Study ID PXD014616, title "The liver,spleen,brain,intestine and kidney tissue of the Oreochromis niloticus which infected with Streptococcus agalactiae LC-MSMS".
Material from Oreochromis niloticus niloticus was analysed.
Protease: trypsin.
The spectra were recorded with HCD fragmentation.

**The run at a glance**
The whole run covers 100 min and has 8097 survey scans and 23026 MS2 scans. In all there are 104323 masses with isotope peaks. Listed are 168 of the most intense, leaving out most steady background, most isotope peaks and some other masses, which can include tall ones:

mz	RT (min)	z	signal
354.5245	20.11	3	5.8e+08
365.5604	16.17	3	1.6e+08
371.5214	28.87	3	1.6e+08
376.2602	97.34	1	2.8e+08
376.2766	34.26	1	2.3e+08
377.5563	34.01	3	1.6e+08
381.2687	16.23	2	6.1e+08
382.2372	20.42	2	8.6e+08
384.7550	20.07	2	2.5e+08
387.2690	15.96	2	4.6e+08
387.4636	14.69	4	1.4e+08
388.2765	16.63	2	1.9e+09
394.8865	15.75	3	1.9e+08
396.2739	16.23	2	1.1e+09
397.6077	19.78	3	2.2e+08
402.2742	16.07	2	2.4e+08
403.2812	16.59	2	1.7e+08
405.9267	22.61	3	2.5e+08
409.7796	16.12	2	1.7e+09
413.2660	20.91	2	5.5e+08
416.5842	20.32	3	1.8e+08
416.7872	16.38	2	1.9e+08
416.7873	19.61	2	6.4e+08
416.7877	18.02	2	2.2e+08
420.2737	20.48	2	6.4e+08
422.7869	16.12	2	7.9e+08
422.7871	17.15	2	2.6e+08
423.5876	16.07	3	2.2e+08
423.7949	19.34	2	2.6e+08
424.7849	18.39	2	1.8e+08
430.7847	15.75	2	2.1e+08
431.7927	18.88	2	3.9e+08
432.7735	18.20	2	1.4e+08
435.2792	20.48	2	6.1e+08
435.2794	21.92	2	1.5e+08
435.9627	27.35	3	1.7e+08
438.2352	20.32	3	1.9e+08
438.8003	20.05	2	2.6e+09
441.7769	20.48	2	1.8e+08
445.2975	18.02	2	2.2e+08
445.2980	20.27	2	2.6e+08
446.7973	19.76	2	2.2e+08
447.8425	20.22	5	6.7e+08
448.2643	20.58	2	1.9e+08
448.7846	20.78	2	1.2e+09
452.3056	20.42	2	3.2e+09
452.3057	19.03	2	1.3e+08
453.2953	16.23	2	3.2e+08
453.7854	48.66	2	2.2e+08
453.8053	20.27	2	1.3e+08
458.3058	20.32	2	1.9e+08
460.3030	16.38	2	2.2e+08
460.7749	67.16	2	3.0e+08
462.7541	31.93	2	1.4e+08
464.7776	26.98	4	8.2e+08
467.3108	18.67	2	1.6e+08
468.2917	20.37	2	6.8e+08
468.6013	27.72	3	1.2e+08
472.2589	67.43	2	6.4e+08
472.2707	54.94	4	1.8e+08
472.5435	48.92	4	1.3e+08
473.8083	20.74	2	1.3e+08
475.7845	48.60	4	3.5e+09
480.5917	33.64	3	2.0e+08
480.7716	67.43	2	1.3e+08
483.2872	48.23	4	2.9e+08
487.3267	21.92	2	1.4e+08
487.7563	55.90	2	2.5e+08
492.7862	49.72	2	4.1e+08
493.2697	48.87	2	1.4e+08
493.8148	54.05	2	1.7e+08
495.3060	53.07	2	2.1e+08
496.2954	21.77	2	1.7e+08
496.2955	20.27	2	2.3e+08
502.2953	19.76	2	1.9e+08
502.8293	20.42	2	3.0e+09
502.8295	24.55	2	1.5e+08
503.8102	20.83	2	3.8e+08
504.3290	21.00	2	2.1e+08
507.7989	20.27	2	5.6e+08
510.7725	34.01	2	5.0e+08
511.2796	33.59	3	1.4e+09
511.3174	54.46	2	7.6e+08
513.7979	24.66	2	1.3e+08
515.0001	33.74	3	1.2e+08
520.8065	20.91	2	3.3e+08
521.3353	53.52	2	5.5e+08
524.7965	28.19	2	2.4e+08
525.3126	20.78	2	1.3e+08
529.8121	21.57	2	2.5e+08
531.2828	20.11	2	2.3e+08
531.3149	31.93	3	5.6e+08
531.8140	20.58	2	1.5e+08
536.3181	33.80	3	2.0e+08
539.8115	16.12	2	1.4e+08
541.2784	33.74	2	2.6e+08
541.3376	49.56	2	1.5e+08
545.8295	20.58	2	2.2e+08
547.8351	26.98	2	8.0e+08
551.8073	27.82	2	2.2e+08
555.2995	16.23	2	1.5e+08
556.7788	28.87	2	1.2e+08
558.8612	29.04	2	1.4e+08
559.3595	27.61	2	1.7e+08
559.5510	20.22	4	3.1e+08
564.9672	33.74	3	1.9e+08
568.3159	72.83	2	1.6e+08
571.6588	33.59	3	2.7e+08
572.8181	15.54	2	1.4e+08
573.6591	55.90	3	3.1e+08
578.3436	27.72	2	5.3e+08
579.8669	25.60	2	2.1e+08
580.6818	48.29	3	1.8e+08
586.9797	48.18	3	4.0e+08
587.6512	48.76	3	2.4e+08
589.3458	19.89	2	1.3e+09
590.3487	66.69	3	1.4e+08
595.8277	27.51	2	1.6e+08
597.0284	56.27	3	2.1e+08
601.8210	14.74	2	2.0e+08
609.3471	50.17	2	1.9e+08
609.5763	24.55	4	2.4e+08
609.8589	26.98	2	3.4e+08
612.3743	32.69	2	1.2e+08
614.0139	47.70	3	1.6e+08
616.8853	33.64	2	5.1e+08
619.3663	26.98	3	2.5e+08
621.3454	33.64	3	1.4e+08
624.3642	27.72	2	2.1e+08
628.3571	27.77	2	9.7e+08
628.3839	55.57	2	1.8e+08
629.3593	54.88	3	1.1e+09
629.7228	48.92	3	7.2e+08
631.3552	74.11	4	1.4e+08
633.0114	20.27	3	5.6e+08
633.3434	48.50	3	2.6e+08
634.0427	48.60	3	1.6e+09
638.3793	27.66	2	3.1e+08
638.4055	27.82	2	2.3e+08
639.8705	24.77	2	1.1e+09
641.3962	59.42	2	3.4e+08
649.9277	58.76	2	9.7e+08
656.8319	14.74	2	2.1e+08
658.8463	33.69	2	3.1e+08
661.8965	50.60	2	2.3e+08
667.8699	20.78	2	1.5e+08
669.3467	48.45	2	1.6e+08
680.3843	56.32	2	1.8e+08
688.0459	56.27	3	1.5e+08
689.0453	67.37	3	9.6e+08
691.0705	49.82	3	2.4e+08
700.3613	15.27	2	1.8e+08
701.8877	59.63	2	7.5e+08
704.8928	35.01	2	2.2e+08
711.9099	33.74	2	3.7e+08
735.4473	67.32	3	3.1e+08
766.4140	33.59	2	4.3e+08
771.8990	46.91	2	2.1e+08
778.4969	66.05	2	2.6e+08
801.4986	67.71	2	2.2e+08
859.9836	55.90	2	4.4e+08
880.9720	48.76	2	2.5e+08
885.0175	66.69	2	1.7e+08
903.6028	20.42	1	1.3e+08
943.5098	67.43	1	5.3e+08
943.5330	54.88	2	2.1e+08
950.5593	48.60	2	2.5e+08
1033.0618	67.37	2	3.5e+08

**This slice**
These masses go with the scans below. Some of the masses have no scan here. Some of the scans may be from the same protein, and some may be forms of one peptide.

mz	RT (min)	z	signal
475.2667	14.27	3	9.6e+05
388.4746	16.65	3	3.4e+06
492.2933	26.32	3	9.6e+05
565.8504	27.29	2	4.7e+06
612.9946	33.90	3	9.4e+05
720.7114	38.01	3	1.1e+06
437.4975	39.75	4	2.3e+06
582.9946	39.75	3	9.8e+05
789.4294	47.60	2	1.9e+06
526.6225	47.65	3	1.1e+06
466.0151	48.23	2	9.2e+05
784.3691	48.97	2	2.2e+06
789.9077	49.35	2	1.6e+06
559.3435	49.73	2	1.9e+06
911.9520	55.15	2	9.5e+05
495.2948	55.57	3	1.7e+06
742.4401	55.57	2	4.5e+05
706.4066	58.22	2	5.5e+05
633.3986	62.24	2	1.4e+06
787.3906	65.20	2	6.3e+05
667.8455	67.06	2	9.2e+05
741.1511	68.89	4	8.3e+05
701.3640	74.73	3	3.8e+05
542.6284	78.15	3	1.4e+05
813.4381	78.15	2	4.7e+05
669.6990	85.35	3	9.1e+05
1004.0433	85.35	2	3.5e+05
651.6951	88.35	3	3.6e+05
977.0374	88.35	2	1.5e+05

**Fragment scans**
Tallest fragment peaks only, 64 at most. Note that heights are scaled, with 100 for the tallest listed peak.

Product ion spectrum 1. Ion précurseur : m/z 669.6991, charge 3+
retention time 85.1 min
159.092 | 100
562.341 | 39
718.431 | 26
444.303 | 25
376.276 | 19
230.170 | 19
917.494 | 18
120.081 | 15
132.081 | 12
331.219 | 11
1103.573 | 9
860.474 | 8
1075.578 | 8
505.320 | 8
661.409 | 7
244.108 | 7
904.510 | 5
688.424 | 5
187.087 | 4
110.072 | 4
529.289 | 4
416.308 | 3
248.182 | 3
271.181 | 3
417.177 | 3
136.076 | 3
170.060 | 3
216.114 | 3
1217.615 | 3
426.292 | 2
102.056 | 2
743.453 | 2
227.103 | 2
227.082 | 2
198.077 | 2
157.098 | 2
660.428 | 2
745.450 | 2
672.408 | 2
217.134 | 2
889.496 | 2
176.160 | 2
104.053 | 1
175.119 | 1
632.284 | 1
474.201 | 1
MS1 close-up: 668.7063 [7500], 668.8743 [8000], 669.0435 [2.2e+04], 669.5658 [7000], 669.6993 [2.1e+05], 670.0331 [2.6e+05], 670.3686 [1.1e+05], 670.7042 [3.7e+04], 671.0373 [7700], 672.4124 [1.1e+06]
Fragment annotation: 376.28 [y1], 505.32 [y2], 562.34 [y3], 661.41 [y4], 718.43 [y5], 904.51 [y6], 331.22 [b1], 444.30 [b2], 688.42 [b4], 745.45 [b5], 860.47 [b6], 917.49 [b7], 1103.57 [b8], 426.29 [b2-H2O], 416.31 [a2], 660.43 [a4], 889.50 [a7], 1075.58 [a8], 157.10 [int. GV], 216.11 [int. GW-CO], 244.11 [int. GW], 417.18 [int. PFGD], 474.20 [int. PFGDG], 102.06 [immonium E], 120.08 [immonium F], 159.09 [immonium W], 230.17 [whole tag]
First choice: [TMT6plex]-TIPFGDGWWGVGEK[TMT6plex] (99%)
From: Epoxide hydrolase (LOC100711636, I3JUQ8)

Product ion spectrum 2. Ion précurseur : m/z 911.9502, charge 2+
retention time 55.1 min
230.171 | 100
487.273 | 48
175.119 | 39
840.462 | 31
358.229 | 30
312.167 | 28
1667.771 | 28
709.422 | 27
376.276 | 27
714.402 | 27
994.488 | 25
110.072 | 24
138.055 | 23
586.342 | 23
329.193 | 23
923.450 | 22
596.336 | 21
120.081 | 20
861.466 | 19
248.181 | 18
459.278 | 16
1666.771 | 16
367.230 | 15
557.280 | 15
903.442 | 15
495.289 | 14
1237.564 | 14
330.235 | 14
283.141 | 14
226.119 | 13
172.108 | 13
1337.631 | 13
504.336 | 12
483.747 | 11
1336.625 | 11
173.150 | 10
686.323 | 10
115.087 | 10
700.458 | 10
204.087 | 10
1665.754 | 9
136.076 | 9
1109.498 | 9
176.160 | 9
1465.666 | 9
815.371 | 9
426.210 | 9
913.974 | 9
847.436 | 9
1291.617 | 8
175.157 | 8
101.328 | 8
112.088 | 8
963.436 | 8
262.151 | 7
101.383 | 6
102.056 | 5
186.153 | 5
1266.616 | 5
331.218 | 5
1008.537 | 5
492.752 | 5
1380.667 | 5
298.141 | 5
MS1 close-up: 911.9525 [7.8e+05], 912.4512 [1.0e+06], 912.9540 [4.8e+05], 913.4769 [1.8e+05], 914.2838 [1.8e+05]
Fragment annotation: 175.12 [y1], 329.19 [y3], 557.28 [y5], 686.32 [y6], 815.37 [y7], 1109.50 [y9], 1237.56 [y10], 1336.63 [y11], 1465.67 [y12], 358.23 [b1], 487.27 [b2], 586.34 [b3], 714.40 [b4], 861.47 [b5], 1008.54 [b6], 1266.62 [b8], 1380.67 [b9], 312.17 [y3-NH3], 426.21 [y4-NH3], 330.24 [a1], 459.28 [a2], 903.44 [precursor-NH3++], 102.06 [immonium E], 112.09 [immonium R-NH3], 120.08 [immonium F], 230.17 [whole tag], 1337.63 [y11 isotope]
First choice: [TMT6plex]-QEVQFFEENNPGR (99%)
From: Transporter associated with antigen processing, subunit type t, teleost specific (tap2t, I3KP44)

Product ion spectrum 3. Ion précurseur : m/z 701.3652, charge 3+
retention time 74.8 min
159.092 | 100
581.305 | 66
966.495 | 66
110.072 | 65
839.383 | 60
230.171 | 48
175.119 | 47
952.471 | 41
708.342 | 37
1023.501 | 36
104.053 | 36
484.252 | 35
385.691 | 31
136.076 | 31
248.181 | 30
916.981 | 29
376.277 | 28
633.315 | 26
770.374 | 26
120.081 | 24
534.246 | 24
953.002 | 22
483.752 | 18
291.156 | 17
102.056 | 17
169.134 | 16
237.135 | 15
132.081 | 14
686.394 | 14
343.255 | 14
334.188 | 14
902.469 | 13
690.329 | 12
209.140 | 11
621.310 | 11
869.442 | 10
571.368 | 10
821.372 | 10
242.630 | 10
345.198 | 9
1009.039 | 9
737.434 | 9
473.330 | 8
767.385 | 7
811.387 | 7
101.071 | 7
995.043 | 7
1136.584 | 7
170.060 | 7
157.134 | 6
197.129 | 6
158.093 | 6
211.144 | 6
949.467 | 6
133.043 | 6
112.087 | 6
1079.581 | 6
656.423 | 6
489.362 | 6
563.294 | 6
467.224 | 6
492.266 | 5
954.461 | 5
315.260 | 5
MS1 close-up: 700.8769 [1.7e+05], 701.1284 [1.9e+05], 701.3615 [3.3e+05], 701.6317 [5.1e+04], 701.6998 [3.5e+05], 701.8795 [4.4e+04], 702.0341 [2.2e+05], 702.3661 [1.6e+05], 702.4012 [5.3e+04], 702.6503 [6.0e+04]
Fragment annotation: 175.12 [y1], 534.25 [y4], 633.32 [y5], 770.37 [y6], 385.69 [y6++], 869.44 [y7], 966.50 [y8], 483.75 [y8++], 1079.58 [y9], 345.20 [b1], 492.27 [b2], 621.31 [b3], 708.34 [b4], 839.38 [b5], 952.47 [b6], 1023.50 [b7], 1136.58 [b8], 158.09 [y1-NH3], 949.47 [y8-NH3], 690.33 [b4-H2O], 821.37 [b5-H2O], 811.39 [a5], 169.13 [int. PV-CO], 197.13 [int. PV], 209.14 [int. VH-CO], 211.14 [int. LP], 237.14 [int. VH], 334.19 [int. PVH], 101.07 [immonium Q], 102.06 [immonium E], 104.05 [immonium M], 110.07 [immonium H], 112.09 [immonium R-NH3], 120.08 [immonium F], 133.04 [immonium C(cam)], 230.17 [whole tag]
First choice: [TMT6plex]-DFESMLALPVHVQAC[Carbamidomethyl]R (99%)
From: Claudin (cldn15la, I3K375)

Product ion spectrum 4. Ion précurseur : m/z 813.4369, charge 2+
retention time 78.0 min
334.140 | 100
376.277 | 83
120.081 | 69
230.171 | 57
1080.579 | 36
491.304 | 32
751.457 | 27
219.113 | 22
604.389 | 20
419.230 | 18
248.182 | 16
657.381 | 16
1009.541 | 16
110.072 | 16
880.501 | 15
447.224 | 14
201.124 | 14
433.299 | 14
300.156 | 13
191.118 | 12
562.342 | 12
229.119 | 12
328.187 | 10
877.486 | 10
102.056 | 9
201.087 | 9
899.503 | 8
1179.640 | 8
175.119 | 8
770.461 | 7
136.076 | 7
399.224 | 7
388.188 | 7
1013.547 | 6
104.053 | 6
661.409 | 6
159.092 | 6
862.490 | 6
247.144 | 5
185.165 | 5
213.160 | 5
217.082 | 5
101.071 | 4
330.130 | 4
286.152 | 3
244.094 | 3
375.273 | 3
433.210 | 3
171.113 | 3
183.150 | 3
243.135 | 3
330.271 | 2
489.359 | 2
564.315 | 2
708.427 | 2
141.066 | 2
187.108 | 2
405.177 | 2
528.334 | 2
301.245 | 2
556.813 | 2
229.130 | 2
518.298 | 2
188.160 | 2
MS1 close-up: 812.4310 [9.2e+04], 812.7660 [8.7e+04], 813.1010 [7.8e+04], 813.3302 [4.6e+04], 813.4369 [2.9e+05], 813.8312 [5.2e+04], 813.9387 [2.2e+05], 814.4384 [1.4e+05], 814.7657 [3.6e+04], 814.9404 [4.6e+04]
Fragment annotation: 376.28 [y1], 491.30 [y2], 604.39 [y3], 751.46 [y4], 880.50 [y5], 1009.54 [y6], 1080.58 [y7], 1179.64 [y8], 219.11 [b2], 334.14 [b3], 447.22 [b4], 862.49 [y5-H2O], 191.12 [a2], 419.23 [a4], 171.11 [int. VA], 185.17 [int. LV-CO], 201.09 [int. AE], 201.12 [int. DL-CO], 213.16 [int. LV], 229.12 [int. DL], 300.16 [int. ADL], 328.19 [int. DLV], 330.13 [int. AEE], 399.22 [int. ADLV], 102.06 [immonium E], 120.08 [immonium F], 230.17 [whole tag]
First choice: FADLVAEEFIDK[TMT6plex] (99%)
From: Collagen alpha-2(VI) chain (COL6A2, A0A669DD31)

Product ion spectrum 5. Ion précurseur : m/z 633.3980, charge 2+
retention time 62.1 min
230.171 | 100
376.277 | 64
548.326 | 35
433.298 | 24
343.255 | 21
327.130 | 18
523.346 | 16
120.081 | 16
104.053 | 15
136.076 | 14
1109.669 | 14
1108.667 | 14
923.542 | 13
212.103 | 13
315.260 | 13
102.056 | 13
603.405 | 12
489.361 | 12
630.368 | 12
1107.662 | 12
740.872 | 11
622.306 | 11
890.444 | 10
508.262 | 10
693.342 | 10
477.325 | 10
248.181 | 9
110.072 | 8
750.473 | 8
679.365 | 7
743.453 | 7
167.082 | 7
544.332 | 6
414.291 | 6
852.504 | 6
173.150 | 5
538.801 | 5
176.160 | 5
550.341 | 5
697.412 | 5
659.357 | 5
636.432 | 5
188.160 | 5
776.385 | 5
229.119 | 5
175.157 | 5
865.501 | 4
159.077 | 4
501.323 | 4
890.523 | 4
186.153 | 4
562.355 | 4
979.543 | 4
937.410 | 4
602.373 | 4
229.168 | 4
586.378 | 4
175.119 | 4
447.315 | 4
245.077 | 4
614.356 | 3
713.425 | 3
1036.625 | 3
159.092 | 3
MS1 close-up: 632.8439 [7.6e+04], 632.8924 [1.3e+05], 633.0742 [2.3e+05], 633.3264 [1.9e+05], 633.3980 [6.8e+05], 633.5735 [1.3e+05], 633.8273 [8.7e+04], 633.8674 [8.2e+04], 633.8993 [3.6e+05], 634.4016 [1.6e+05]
Fragment annotation: 376.28 [y1], 523.35 [y2], 636.43 [y3], 852.50 [y5], 923.54 [y6], 343.26 [b1], 414.29 [b2], 501.32 [b3], 630.37 [b4], 743.45 [b5], 890.52 [b6], 315.26 [a1], 602.37 [a4], 102.06 [immonium E], 120.08 [immonium F], 230.17 [whole tag]
First choice: [TMT6plex]-IASEIFK[TMT6plex] (99%)
From: Myosin Ic, paralog b (MYO1C, A0A669D887)

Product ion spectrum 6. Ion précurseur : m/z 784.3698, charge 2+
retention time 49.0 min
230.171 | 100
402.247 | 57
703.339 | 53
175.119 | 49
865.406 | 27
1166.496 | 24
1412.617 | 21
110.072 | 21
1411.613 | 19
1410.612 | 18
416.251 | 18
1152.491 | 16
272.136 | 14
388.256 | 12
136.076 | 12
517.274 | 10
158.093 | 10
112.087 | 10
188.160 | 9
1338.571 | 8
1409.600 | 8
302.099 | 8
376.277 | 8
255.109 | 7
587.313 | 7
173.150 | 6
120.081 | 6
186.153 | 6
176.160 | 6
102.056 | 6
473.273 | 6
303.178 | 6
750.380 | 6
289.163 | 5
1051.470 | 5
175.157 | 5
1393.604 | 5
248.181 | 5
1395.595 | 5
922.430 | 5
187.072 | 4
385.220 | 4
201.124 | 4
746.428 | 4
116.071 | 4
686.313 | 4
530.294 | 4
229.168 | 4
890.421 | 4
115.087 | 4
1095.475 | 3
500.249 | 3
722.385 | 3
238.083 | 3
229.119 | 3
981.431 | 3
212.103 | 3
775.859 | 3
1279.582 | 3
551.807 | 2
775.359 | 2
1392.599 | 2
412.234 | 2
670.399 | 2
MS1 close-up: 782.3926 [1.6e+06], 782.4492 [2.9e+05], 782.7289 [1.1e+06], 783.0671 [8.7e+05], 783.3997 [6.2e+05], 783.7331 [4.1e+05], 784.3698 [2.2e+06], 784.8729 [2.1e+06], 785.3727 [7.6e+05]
Fragment annotation: 175.12 [y1], 289.16 [y2], 402.25 [y3], 517.27 [y4], 703.34 [y6], 981.43 [y8], 1095.48 [y10], 1152.49 [y11], 416.25 [b1], 473.27 [b2], 530.29 [b3], 587.31 [b4], 750.38 [b5], 865.41 [b6], 922.43 [b7], 1051.47 [b8], 1166.50 [b9], 1279.58 [b10], 158.09 [y1-NH3], 272.14 [y2-NH3], 385.22 [y3-NH3], 500.25 [y4-NH3], 686.31 [y6-NH3], 388.26 [a1], 722.39 [a5], 775.86 [precursor-NH3++], 187.07 [int. GE], 201.12 [int. DL-CO], 229.12 [int. DL], 302.10 [int. DGE], 102.06 [immonium E], 112.09 [immonium R-NH3], 136.08 [immonium Y], 230.17 [whole tag]
First choice: [TMT6plex]-WGGGYDGEDLNR (99%)
From: Diacylglycerol kinase (DGKA, I3KIV5)

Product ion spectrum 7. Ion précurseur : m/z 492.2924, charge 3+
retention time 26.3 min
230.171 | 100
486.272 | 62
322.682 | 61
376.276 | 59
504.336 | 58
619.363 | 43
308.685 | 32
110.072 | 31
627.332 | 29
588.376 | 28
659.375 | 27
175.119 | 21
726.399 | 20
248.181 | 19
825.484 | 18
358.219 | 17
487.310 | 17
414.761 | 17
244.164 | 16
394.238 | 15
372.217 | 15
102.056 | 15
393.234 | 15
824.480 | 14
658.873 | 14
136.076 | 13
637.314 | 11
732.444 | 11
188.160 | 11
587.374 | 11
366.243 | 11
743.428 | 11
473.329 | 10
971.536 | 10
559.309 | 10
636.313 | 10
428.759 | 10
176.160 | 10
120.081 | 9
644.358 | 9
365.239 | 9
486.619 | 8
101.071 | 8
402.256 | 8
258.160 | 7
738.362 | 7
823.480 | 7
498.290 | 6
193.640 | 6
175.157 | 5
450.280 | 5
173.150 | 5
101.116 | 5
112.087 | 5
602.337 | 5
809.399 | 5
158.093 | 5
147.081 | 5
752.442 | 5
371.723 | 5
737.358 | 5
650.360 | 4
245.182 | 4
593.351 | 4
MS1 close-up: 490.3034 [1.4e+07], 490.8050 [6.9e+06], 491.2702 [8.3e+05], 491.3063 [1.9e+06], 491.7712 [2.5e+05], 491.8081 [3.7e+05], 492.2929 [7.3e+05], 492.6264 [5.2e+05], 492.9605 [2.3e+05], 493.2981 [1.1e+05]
Fragment annotation: 376.28 [y1], 504.34 [y2], 619.36 [y3], 732.44 [y4], 193.64 [b1++], 258.16 [b2++], 644.36 [b3], 322.68 [b3++], 743.43 [b4], 372.22 [b4++], 428.76 [b5++], 971.54 [b6], 486.27 [b6++], 602.34 [y3-NH3], 498.29 [b2-NH3], 627.33 [b3-NH3], 726.40 [b4-NH3], 486.62 [precursor-NH3+++], 101.07 [immonium Q], 102.06 [immonium E], 112.09 [immonium R-NH3], 230.17 [whole tag]
First choice: [TMT6plex]-REEVIDQK[TMT6plex] (99%)
From: a variant or close relative of Myosin Ic, paralog b (MYO1C, A0A669D887)

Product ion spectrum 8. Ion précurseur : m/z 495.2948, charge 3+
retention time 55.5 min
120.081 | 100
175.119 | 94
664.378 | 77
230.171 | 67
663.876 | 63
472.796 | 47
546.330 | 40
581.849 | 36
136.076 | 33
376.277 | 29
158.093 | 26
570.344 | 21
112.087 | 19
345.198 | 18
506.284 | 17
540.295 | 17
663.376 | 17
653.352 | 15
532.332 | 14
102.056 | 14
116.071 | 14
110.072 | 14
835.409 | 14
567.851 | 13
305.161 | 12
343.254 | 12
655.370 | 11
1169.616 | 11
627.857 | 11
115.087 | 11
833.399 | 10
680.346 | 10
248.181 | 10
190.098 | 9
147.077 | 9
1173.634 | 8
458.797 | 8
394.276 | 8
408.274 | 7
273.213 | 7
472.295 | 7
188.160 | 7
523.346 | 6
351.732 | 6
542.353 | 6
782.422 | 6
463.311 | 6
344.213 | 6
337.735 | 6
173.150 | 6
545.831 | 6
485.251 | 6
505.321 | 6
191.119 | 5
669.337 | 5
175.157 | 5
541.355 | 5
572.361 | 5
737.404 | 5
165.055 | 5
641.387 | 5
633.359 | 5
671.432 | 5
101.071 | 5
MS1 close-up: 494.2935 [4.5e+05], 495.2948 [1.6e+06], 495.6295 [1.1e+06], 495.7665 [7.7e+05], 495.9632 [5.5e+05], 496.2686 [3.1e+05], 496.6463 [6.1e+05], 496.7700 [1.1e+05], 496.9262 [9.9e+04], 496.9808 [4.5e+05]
Fragment annotation: 175.12 [y1], 540.30 [y4], 669.34 [y5], 782.42 [y6], 570.34 [y7++], 345.20 [b1], 351.73 [b2++], 408.27 [b3++], 472.80 [b4++], 546.33 [b5++], 581.85 [b6++], 158.09 [y1-NH3], 305.16 [y2-NH3], 102.06 [immonium E], 112.09 [immonium R-NH3], 120.08 [immonium F], 230.17 [whole tag]
First choice: [TMT6plex]-DK[TMT6plex]LEFAFR (99%)
From: Diacylglycerol kinase (DGKA, I3KIV5)

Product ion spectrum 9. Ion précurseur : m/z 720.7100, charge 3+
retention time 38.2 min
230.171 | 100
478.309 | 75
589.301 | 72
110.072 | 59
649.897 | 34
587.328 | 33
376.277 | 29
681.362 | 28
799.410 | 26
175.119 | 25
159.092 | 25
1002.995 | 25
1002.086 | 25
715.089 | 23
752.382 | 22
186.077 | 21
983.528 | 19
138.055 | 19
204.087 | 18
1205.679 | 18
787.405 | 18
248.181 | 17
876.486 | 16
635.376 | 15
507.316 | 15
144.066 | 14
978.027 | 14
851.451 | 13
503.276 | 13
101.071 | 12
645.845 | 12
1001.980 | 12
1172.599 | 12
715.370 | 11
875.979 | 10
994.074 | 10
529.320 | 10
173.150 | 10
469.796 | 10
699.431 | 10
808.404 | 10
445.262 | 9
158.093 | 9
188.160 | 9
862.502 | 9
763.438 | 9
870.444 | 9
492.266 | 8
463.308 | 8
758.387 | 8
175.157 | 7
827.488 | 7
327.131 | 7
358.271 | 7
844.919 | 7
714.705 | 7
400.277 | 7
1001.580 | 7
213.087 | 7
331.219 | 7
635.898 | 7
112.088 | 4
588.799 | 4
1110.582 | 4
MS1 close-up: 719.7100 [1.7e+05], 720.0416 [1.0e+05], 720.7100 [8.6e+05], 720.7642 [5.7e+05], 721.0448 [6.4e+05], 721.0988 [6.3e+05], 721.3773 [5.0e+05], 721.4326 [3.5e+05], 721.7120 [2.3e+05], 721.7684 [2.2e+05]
Fragment annotation: 175.12 [y1], 587.33 [y5], 799.41 [y7], 870.44 [y8], 983.53 [y9], 492.27 [y9++], 503.28 [b4++], 589.30 [b6++], 645.85 [b7++], 681.36 [b8++], 787.41 [b10++], 158.09 [y1-NH3], 714.71 [precursor-H2O+++], 327.13 [int. PDN], 101.07 [immonium Q], 112.09 [immonium R-NH3], 230.17 [whole tag]
First choice: [TMT6plex]-C[Carbamidomethyl]K[TMT6plex]EEGDLAPDNLQGR (99%)
From: Transporter associated with antigen processing, subunit type t, teleost specific (tap2t, I3KP44)
Looks chimeric with: [TMT6plex]-RK[TMT6plex]PDTIEVQQMK[TMT6plex] (3+), giving 376.28 [y1], 507.32 [y2], 635.38 [y3], 763.44 [y4], 862.50 [y5], 1205.68 [y8]

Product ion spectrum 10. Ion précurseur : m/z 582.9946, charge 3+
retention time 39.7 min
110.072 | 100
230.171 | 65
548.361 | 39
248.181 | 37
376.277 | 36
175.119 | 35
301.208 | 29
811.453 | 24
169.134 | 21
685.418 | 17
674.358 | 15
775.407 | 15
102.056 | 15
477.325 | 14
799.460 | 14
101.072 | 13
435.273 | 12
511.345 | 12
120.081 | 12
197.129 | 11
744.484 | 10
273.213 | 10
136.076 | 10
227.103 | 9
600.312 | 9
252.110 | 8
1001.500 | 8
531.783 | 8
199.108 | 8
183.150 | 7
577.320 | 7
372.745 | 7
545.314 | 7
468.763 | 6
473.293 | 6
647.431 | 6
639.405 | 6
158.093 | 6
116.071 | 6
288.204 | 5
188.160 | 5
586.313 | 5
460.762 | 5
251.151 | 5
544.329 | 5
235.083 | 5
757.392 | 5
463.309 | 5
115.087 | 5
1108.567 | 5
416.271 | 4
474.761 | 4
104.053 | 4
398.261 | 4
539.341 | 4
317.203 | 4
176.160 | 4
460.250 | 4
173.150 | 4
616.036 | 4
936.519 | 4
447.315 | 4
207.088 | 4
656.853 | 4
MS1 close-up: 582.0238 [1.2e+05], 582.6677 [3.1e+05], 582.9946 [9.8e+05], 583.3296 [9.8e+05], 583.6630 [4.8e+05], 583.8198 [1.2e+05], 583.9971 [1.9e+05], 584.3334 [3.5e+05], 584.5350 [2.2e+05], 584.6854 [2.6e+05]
Fragment annotation: 175.12 [y1], 288.20 [y2], 435.27 [y3], 548.36 [y4], 685.42 [y5], 799.46 [y6], 936.52 [y7], 468.76 [y7++], 1108.57 [y9], 301.21 [b1], 398.26 [b2], 511.35 [b3], 639.41 [b4], 811.45 [b6], 474.76 [b7++], 531.78 [b8++], 600.31 [b9++], 656.85 [b10++], 158.09 [y1-NH3], 460.25 [y7-NH3++], 273.21 [a1], 577.32 [precursor-NH3+++], 251.15 [int. HL], 252.11 [int. HN], 101.07 [immonium Q], 110.07 [immonium H], 120.08 [immonium F], 230.17 [whole tag]
First choice: [TMT6plex]-APLQGDHNHLFIR (99%)
From: RNA polymerase-associated protein LEO1 (LEO1, I3IUD8)

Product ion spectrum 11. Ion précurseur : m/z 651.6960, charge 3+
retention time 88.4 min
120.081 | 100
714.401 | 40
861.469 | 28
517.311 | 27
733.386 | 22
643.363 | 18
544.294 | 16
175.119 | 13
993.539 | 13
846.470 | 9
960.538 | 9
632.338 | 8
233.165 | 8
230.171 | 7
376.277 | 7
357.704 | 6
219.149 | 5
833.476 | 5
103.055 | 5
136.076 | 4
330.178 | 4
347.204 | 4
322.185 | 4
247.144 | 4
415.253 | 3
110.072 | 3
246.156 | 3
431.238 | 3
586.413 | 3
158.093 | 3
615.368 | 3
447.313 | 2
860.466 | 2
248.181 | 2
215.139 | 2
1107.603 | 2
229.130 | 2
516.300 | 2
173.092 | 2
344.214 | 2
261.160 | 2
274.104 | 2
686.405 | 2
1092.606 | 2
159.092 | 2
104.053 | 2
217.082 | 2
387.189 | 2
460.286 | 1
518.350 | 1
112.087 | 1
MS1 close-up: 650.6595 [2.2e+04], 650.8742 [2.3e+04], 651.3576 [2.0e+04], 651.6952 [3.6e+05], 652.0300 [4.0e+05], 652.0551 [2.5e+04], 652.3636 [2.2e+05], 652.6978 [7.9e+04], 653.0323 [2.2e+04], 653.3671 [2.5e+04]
Fragment annotation: 175.12 [y1], 246.16 [y2], 347.20 [y3], 460.29 [y4], 517.31 [y5], 632.34 [y6], 733.39 [y7], 846.47 [y8], 993.54 [y9], 1092.61 [y10], 344.21 [b1], 415.25 [b2], 544.29 [b3], 643.36 [b4], 714.40 [b5], 861.47 [b6], 960.54 [b7], 1107.60 [b8], 158.09 [y1-NH3], 229.13 [y2-NH3], 330.18 [y3-NH3], 516.30 [a3], 615.37 [a4], 686.41 [a5], 833.48 [a6], 173.09 [int. TA], 215.14 [int. IT], 217.08 [int. TD], 219.15 [int. FV-CO], 233.17 [int. FI-CO], 247.14 [int. FV], 261.16 [int. FI], 274.10 [int. TDG], 387.19 [int. ITDG], 112.09 [immonium R-NH3], 120.08 [immonium F], 230.17 [whole tag]
First choice: [TMT6plex]-NAEVAFVFITDGITAR (99%)
From: Collagen alpha-2(VI) chain (COL6A2, A0A669DD31)

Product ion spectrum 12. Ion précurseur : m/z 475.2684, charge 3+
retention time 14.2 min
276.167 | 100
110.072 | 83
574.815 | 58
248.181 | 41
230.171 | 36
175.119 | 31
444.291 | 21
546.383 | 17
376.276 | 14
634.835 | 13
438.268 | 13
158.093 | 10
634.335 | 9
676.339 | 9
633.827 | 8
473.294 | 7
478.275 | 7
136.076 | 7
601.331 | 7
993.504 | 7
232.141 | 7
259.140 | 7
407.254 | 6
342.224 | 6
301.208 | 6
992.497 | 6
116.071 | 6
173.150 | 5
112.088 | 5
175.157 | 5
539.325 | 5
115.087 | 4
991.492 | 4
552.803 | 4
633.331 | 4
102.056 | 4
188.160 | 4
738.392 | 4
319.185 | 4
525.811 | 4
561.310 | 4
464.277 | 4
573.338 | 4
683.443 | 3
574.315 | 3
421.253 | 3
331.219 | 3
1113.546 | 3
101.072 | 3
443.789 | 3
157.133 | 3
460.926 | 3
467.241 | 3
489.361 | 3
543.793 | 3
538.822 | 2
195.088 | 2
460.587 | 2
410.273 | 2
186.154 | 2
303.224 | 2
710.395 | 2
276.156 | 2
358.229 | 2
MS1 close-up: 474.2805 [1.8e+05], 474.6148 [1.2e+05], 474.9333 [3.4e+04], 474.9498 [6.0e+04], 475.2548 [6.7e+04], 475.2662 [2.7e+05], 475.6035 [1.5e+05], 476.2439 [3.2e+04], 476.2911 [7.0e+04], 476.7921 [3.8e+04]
Fragment annotation: 175.12 [y1], 276.17 [y2], 331.22 [b1], 561.31 [b3], 676.34 [b4], 574.82 [b6++], 158.09 [y1-NH3], 259.14 [y2-NH3], 303.22 [a1], 102.06 [immonium E], 112.09 [immonium R-NH3], 230.17 [whole tag]
First choice: [TMT6plex]-TTEDK[TMT6plex]DTR (50%)
From: WD repeat-containing protein 74 (WDR74, I3IXY8), if the peptide is right

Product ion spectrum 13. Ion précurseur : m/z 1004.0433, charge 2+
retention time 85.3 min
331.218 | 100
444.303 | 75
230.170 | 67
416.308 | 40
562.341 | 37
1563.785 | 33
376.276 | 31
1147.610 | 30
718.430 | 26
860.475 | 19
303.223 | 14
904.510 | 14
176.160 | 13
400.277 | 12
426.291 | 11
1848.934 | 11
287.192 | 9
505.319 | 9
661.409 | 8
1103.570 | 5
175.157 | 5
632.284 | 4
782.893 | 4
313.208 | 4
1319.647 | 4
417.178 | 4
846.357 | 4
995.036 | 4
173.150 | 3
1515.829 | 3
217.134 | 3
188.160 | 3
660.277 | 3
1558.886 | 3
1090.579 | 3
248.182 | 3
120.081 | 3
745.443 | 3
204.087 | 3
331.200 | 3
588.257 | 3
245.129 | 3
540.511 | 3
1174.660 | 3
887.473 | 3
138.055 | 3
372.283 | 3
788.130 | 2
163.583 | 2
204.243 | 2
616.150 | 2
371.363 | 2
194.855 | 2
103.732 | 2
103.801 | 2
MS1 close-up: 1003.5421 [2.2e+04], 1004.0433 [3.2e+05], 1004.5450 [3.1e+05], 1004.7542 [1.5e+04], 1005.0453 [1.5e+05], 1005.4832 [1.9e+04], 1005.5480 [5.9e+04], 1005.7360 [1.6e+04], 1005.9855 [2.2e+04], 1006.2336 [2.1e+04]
Same neutral mass as scan 1, in a different charge state and at about the same time. The peaks in common include scan 1's b6, b8, y1, y2, y3, y4, y5 and y6.
Fragment annotation: 376.28 [y1], 505.32 [y2], 562.34 [y3], 661.41 [y4], 718.43 [y5], 904.51 [y6], 1090.58 [y7], 1147.61 [y8], 1319.65 [y10], 1563.79 [y12], 331.22 [b1], 444.30 [b2], 745.44 [b5], 860.48 [b6], 1103.57 [b8], 426.29 [b2-H2O], 303.22 [a1], 416.31 [a2], 995.04 [precursor-H2O++], 217.13 [int. PF-CO], 245.13 [int. PF], 417.18 [int. PFGD], 660.28 [int. PFGDGW], 120.08 [immonium F], 230.17 [whole tag]
First choice: [TMT6plex]-TIPFGDGWWGVGEK[TMT6plex] (99%)
From: Epoxide hydrolase (LOC100711636, I3JUQ8)

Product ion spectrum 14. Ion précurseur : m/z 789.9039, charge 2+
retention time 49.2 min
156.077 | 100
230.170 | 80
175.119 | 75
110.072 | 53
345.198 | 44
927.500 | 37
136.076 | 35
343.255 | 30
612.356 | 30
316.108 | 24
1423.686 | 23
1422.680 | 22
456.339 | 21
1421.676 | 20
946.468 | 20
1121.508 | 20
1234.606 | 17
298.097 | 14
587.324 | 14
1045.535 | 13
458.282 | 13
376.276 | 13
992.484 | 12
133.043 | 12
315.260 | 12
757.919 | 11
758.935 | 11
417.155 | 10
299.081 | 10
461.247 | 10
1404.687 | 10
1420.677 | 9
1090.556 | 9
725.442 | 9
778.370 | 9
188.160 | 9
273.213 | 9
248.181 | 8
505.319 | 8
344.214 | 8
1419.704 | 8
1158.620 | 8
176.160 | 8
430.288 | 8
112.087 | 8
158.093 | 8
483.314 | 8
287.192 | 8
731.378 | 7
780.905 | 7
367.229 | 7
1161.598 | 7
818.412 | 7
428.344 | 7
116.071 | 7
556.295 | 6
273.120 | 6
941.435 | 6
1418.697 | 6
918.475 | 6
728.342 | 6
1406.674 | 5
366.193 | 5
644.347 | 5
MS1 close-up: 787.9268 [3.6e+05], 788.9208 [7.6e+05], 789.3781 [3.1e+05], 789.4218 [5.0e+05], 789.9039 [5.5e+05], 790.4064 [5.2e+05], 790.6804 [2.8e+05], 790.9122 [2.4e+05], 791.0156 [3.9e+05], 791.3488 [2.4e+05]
Fragment annotation: 175.12 [y1], 992.48 [y9], 1234.61 [y11], 345.20 [b1], 458.28 [b2], 587.32 [b3], 644.35 [b4], 731.38 [b5], 818.41 [b6], 946.47 [b7], 1045.54 [b8], 1158.62 [b9], 1404.69 [b11], 158.09 [y1-NH3], 273.12 [y2-NH3], 430.29 [a2], 918.48 [a7], 780.91 [precursor-H2O++], 112.09 [immonium R-NH3], 230.17 [whole tag]
First choice: [TMT6plex]-DIEGSSQVLMDR (99%)
From: Diacylglycerol kinase (DGKA, I3KIV5)

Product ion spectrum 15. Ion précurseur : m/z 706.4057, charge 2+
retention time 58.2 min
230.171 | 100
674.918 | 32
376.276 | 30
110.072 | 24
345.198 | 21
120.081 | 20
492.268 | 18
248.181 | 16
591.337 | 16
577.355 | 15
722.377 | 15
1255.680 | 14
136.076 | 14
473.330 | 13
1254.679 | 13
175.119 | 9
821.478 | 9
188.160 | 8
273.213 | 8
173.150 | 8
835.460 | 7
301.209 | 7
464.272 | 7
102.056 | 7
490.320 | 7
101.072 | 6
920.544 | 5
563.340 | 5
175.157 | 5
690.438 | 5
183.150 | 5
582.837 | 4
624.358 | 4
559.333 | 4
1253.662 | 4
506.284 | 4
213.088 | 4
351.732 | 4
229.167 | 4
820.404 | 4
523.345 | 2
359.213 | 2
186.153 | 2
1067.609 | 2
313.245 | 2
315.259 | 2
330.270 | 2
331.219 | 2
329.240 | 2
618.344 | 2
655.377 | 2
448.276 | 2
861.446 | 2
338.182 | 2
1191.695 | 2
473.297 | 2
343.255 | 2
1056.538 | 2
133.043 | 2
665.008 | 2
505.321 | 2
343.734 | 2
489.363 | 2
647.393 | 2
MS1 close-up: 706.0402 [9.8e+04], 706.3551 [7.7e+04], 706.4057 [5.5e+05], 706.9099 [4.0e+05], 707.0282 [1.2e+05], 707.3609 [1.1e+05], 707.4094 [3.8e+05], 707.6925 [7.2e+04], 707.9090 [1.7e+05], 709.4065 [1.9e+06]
Fragment annotation: 376.28 [y1], 490.32 [y2], 577.36 [y3], 690.44 [y4], 821.48 [y5], 920.54 [y6], 1067.61 [y7], 345.20 [b1], 492.27 [b2], 591.34 [b3], 722.38 [b4], 835.46 [b5], 473.30 [y2-NH3], 464.27 [a2], 563.34 [a3], 120.08 [immonium F], 230.17 [whole tag]
First choice: [TMT6plex]-DFVMISNK[TMT6plex] (99%)
From: Protein Churchill (CHURC1, I3JFN0)

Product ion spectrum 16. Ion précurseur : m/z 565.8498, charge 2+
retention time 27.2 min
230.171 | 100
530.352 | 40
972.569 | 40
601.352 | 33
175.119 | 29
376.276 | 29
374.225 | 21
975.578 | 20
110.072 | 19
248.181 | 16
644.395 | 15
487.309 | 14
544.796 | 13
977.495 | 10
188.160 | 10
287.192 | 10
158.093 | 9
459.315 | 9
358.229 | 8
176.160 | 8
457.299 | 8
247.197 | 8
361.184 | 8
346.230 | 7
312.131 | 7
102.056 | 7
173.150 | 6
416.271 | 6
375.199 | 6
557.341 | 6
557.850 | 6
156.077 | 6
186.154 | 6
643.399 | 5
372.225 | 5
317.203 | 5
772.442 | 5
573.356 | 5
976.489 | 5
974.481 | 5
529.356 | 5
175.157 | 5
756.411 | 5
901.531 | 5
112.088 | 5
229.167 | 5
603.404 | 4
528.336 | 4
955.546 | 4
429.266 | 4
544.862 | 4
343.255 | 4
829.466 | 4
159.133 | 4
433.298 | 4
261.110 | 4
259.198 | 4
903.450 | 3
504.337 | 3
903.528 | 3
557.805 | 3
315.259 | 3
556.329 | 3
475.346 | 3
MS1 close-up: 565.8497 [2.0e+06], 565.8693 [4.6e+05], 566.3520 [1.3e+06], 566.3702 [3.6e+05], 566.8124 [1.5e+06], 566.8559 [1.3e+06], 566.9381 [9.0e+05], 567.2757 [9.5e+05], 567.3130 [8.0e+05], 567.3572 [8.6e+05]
Fragment annotation: 376.28 [y1], 433.30 [y2], 530.35 [y3], 644.40 [y4], 287.19 [b1], 374.23 [b2], 487.31 [b3], 601.35 [b4], 416.27 [y2-NH3], 259.20 [a1], 346.23 [a2], 459.32 [a3], 573.36 [a4], 557.34 [precursor-NH3++], 230.17 [whole tag]
First choice: [TMT6plex]-GSINPGK[TMT6plex] (99%)
From: hexokinase (HK1, A0A669CG41)
Looks chimeric with: [TMT6plex]-SVLNEGER (2+), giving 175.12 [y1], 361.18 [y3], 529.36 [b3], 643.40 [b4], 772.44 [b5], 829.47 [b6]

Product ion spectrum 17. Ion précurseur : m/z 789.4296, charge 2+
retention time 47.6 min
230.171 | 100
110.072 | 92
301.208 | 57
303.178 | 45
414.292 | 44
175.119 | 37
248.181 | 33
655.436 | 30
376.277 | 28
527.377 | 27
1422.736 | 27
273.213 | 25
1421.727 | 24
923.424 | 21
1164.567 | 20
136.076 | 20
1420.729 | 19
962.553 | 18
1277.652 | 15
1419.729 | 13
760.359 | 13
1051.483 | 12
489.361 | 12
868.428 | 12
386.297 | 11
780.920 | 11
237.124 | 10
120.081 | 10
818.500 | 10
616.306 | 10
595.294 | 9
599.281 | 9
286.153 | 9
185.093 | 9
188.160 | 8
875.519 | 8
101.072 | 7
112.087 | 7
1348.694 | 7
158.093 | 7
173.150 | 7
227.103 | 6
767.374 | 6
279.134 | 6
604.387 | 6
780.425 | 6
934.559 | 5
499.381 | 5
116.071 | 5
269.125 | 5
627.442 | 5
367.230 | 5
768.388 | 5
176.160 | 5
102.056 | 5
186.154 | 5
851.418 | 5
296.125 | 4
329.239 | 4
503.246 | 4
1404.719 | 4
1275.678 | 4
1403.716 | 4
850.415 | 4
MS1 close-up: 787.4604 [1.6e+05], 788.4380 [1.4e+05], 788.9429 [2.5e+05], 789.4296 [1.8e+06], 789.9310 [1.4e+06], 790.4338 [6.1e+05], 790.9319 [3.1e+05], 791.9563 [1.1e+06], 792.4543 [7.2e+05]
Fragment annotation: 175.12 [y1], 303.18 [y2], 616.31 [y5], 760.36 [y7], 923.42 [y8], 1051.48 [y9], 1164.57 [y10], 1277.65 [y11], 301.21 [b1], 414.29 [b2], 527.38 [b3], 655.44 [b4], 818.50 [b5], 875.52 [b6], 962.55 [b7], 1275.68 [b10], 158.09 [y1-NH3], 286.15 [y2-NH3], 599.28 [y5-NH3], 273.21 [a1], 386.30 [a2], 499.38 [a3], 627.44 [a4], 934.56 [a7], 780.43 [precursor-H2O++], 780.92 [precursor-NH3++], 185.09 [int. SP], 101.07 [immonium Q], 102.06 [immonium E], 112.09 [immonium R-NH3], 136.08 [immonium Y], 230.17 [whole tag]
First choice: [TMT6plex]-ALLQYGSPSEQR (99%)
From: Collagen alpha-2(VI) chain (COL6A2, A0A669DD31)

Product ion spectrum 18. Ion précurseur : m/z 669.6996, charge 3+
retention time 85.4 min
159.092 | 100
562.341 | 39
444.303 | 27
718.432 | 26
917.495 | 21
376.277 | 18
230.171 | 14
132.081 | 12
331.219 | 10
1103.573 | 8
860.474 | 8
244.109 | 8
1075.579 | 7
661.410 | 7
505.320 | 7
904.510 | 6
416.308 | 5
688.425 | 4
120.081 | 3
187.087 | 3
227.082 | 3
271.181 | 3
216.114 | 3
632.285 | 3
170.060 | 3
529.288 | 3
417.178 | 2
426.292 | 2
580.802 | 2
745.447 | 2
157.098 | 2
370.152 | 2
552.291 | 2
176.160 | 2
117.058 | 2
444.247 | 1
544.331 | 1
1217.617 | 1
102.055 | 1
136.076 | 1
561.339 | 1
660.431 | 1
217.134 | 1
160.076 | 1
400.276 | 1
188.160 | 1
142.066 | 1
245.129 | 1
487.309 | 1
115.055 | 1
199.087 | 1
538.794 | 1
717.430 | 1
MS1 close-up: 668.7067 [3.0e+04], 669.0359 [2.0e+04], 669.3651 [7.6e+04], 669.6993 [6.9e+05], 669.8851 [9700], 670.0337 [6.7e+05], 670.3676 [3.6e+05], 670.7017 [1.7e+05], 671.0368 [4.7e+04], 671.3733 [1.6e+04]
The same precursor as scan 1 and at about the same time. The peaks in common include scan 1's b7, b8, y1, y2, y3, y4, y5 and y6.
Fragment annotation: 376.28 [y1], 505.32 [y2], 562.34 [y3], 661.41 [y4], 718.43 [y5], 904.51 [y6], 331.22 [b1], 444.30 [b2], 688.43 [b4], 745.45 [b5], 860.47 [b6], 917.50 [b7], 1103.57 [b8], 487.31 [y2-H2O], 544.33 [y3-H2O], 444.25 [y6-NH3++], 426.29 [b2-H2O], 416.31 [a2], 660.43 [a4], 1075.58 [a8], 157.10 [int. GV], 216.11 [int. GW-CO], 217.13 [int. PF-CO], 244.11 [int. GW], 245.13 [int. PF], 417.18 [int. PFGD], 102.06 [immonium E], 120.08 [immonium F], 159.09 [immonium W], 230.17 [whole tag]
First choice: [TMT6plex]-TIPFGDGWWGVGEK[TMT6plex] (99%)
From: Epoxide hydrolase (LOC100711636, I3JUQ8)

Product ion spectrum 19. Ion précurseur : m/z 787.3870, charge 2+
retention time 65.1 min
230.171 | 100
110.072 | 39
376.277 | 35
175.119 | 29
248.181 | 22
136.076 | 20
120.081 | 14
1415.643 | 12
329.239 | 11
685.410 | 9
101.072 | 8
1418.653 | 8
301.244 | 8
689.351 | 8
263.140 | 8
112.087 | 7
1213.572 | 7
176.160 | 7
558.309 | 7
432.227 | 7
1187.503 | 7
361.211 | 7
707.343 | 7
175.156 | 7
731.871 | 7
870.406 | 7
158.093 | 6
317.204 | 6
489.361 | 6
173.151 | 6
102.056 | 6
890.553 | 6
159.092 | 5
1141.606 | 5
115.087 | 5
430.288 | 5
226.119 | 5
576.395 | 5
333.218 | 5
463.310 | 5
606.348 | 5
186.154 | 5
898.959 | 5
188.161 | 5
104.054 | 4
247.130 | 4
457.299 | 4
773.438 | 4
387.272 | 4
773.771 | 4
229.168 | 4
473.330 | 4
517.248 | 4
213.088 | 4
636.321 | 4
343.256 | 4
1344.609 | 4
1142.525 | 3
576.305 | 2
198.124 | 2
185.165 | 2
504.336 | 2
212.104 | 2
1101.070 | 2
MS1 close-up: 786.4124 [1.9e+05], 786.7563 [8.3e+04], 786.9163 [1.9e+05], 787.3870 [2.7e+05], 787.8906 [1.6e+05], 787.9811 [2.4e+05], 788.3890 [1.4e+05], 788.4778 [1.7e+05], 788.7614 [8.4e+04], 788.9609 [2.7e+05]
Fragment annotation: 175.12 [y1], 387.27 [y3], 1213.57 [y11], 361.21 [b1], 576.31 [b4], 707.34 [b5], 870.41 [b6], 1187.50 [b9], 158.09 [y1-NH3], 333.22 [a1], 102.06 [immonium E], 104.05 [immonium M], 112.09 [immonium R-NH3], 136.08 [immonium Y], 230.17 [whole tag]
First choice: [TMT6plex]-MASGMYMGELVR (90%)
From: hexokinase (HK1, A0A669CG41)

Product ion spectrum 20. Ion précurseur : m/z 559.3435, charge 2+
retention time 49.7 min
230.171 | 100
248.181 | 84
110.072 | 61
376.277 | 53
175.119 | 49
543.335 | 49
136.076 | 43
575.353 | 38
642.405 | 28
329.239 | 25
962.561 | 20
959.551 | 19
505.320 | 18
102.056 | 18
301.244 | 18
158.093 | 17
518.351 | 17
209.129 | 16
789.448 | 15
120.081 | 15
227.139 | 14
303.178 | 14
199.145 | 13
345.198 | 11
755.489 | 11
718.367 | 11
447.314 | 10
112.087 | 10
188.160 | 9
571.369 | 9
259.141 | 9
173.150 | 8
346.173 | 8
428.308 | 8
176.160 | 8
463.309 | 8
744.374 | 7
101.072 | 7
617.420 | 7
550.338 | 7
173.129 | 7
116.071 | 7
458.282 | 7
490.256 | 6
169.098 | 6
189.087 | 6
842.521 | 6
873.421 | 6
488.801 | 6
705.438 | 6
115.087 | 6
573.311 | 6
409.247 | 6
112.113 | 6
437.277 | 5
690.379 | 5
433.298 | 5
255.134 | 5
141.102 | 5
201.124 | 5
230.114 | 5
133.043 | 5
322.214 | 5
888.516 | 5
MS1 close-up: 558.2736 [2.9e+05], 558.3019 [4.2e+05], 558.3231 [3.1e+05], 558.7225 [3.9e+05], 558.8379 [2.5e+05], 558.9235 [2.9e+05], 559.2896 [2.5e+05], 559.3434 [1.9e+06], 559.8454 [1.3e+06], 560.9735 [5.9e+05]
Fragment annotation: 175.12 [y1], 575.35 [y5], 690.38 [y6], 789.45 [y7], 329.24 [b1], 428.31 [b2], 543.34 [b3], 642.41 [b4], 755.49 [b5], 842.52 [b6], 158.09 [y1-NH3], 259.14 [y2-NH3], 346.17 [y3-NH3], 301.24 [a1], 550.34 [precursor-H2O++], 112.09 [immonium R-NH3], 230.17 [whole tag]
First choice: [TMT6plex]-VVDVLSTR (99%)
From: cAMP-dependent protein kinase type II regulatory subunit (PRKAR2B, A0A669C769)
Looks chimeric with: [TMT6plex]-DIDGNEVSLEK[TMT6plex] (3+), giving 376.28 [y1], 458.28 [b2], 505.32 [y2], 573.31 [b3], 705.44 [y4], 744.37 [b5], 873.42 [b6]

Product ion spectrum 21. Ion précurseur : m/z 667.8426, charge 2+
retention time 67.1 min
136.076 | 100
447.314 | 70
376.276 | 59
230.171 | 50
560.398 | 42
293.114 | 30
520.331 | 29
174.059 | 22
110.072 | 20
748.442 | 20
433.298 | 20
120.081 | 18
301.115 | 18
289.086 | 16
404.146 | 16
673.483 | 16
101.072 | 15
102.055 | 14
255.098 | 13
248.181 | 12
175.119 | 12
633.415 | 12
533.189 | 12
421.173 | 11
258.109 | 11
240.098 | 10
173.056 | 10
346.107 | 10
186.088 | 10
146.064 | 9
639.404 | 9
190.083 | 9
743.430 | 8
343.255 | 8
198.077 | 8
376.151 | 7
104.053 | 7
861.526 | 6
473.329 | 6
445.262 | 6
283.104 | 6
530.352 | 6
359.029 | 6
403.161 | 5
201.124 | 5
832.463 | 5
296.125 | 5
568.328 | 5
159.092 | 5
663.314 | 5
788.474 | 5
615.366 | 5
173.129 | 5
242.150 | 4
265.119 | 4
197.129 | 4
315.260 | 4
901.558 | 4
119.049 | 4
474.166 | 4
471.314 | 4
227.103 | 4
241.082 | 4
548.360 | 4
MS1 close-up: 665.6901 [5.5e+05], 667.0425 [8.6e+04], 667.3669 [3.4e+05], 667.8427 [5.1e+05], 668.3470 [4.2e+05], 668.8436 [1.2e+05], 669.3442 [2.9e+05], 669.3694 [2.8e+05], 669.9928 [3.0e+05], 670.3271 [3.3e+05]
Fragment annotation: nothing assigned
First choice: no reliable match

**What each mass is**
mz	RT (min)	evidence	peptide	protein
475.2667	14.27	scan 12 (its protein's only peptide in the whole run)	[TMT6plex]-TTEDK[TMT6plex]DTR (only a guess)	WDR74, if the peptide is right (rests on one peptide)
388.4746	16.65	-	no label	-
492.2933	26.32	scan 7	[TMT6plex]-REEVIDQK[TMT6plex]	a variant or close relative of MYO1C
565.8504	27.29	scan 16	[TMT6plex]-GSINPGK[TMT6plex]	HK1
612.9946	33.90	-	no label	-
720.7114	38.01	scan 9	[TMT6plex]-C[Carbamidomethyl]K[TMT6plex]EEGDLAPDNLQGR	tap2t
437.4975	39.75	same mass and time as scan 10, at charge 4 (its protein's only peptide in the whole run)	[TMT6plex]-APLQGDHNHLFIR	LEO1 (rests on one peptide)
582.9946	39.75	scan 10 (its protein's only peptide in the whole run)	[TMT6plex]-APLQGDHNHLFIR	LEO1 (rests on one peptide)
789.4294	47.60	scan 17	[TMT6plex]-ALLQYGSPSEQR	COL6A2
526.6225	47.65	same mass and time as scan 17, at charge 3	[TMT6plex]-ALLQYGSPSEQR	COL6A2
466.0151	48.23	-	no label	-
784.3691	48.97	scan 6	[TMT6plex]-WGGGYDGEDLNR	DGKA
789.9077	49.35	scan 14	[TMT6plex]-DIEGSSQVLMDR	DGKA
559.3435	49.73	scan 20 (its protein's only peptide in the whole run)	[TMT6plex]-VVDVLSTR	PRKAR2B (rests on one peptide)
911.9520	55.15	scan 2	[TMT6plex]-QEVQFFEENNPGR	tap2t
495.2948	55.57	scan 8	[TMT6plex]-DK[TMT6plex]LEFAFR	DGKA
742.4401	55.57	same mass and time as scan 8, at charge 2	[TMT6plex]-DK[TMT6plex]LEFAFR	DGKA
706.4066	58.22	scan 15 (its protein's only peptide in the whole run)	[TMT6plex]-DFVMISNK[TMT6plex]	CHURC1 (rests on one peptide)
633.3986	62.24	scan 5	[TMT6plex]-IASEIFK[TMT6plex]	MYO1C
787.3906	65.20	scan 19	[TMT6plex]-MASGMYMGELVR	HK1
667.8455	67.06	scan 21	no label	-
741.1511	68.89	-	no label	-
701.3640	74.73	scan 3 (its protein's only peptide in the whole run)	[TMT6plex]-DFESMLALPVHVQAC[Carbamidomethyl]R	cldn15la (rests on one peptide)
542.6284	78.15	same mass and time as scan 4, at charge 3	FADLVAEEFIDK[TMT6plex]	COL6A2
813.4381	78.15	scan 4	FADLVAEEFIDK[TMT6plex]	COL6A2
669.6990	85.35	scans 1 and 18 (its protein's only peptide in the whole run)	[TMT6plex]-TIPFGDGWWGVGEK[TMT6plex]	Epoxide hydrolase (I3JUQ8) (rests on one peptide)
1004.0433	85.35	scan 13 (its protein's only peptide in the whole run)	[TMT6plex]-TIPFGDGWWGVGEK[TMT6plex]	Epoxide hydrolase (I3JUQ8) (rests on one peptide)
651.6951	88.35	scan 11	[TMT6plex]-NAEVAFVFITDGITAR	COL6A2
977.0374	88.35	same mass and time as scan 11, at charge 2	[TMT6plex]-NAEVAFVFITDGITAR	COL6A2

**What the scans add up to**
- Scans 2 and 9: 2 peptides of Transporter associated with antigen processing, subunit type t, teleost specific (tap2t, I3KP44). These scans cover residues 282-294 and 499-513 of its 752 residues.
- Scans 4, 11 and 17: 3 peptides of Collagen alpha-2(VI) chain (COL6A2, A0A669DD31). These scans cover residues 811-822, 900-911 and 962-977 of its 1042 residues.
- Scans 5 and 7: 2 peptides of Myosin Ic, paralog b (MYO1C, A0A669D887) or of its close relatives.
- Scans 6, 8 and 14: 3 peptides of Diacylglycerol kinase (DGKA, I3KIV5). These scans cover residues 132-139, 493-504 and 508-519 of its 747 residues.
- Scans 16 and 19: 2 peptides of hexokinase (HK1, A0A669CG41). These scans cover residues 335-341 and 347-358 of its 970 residues.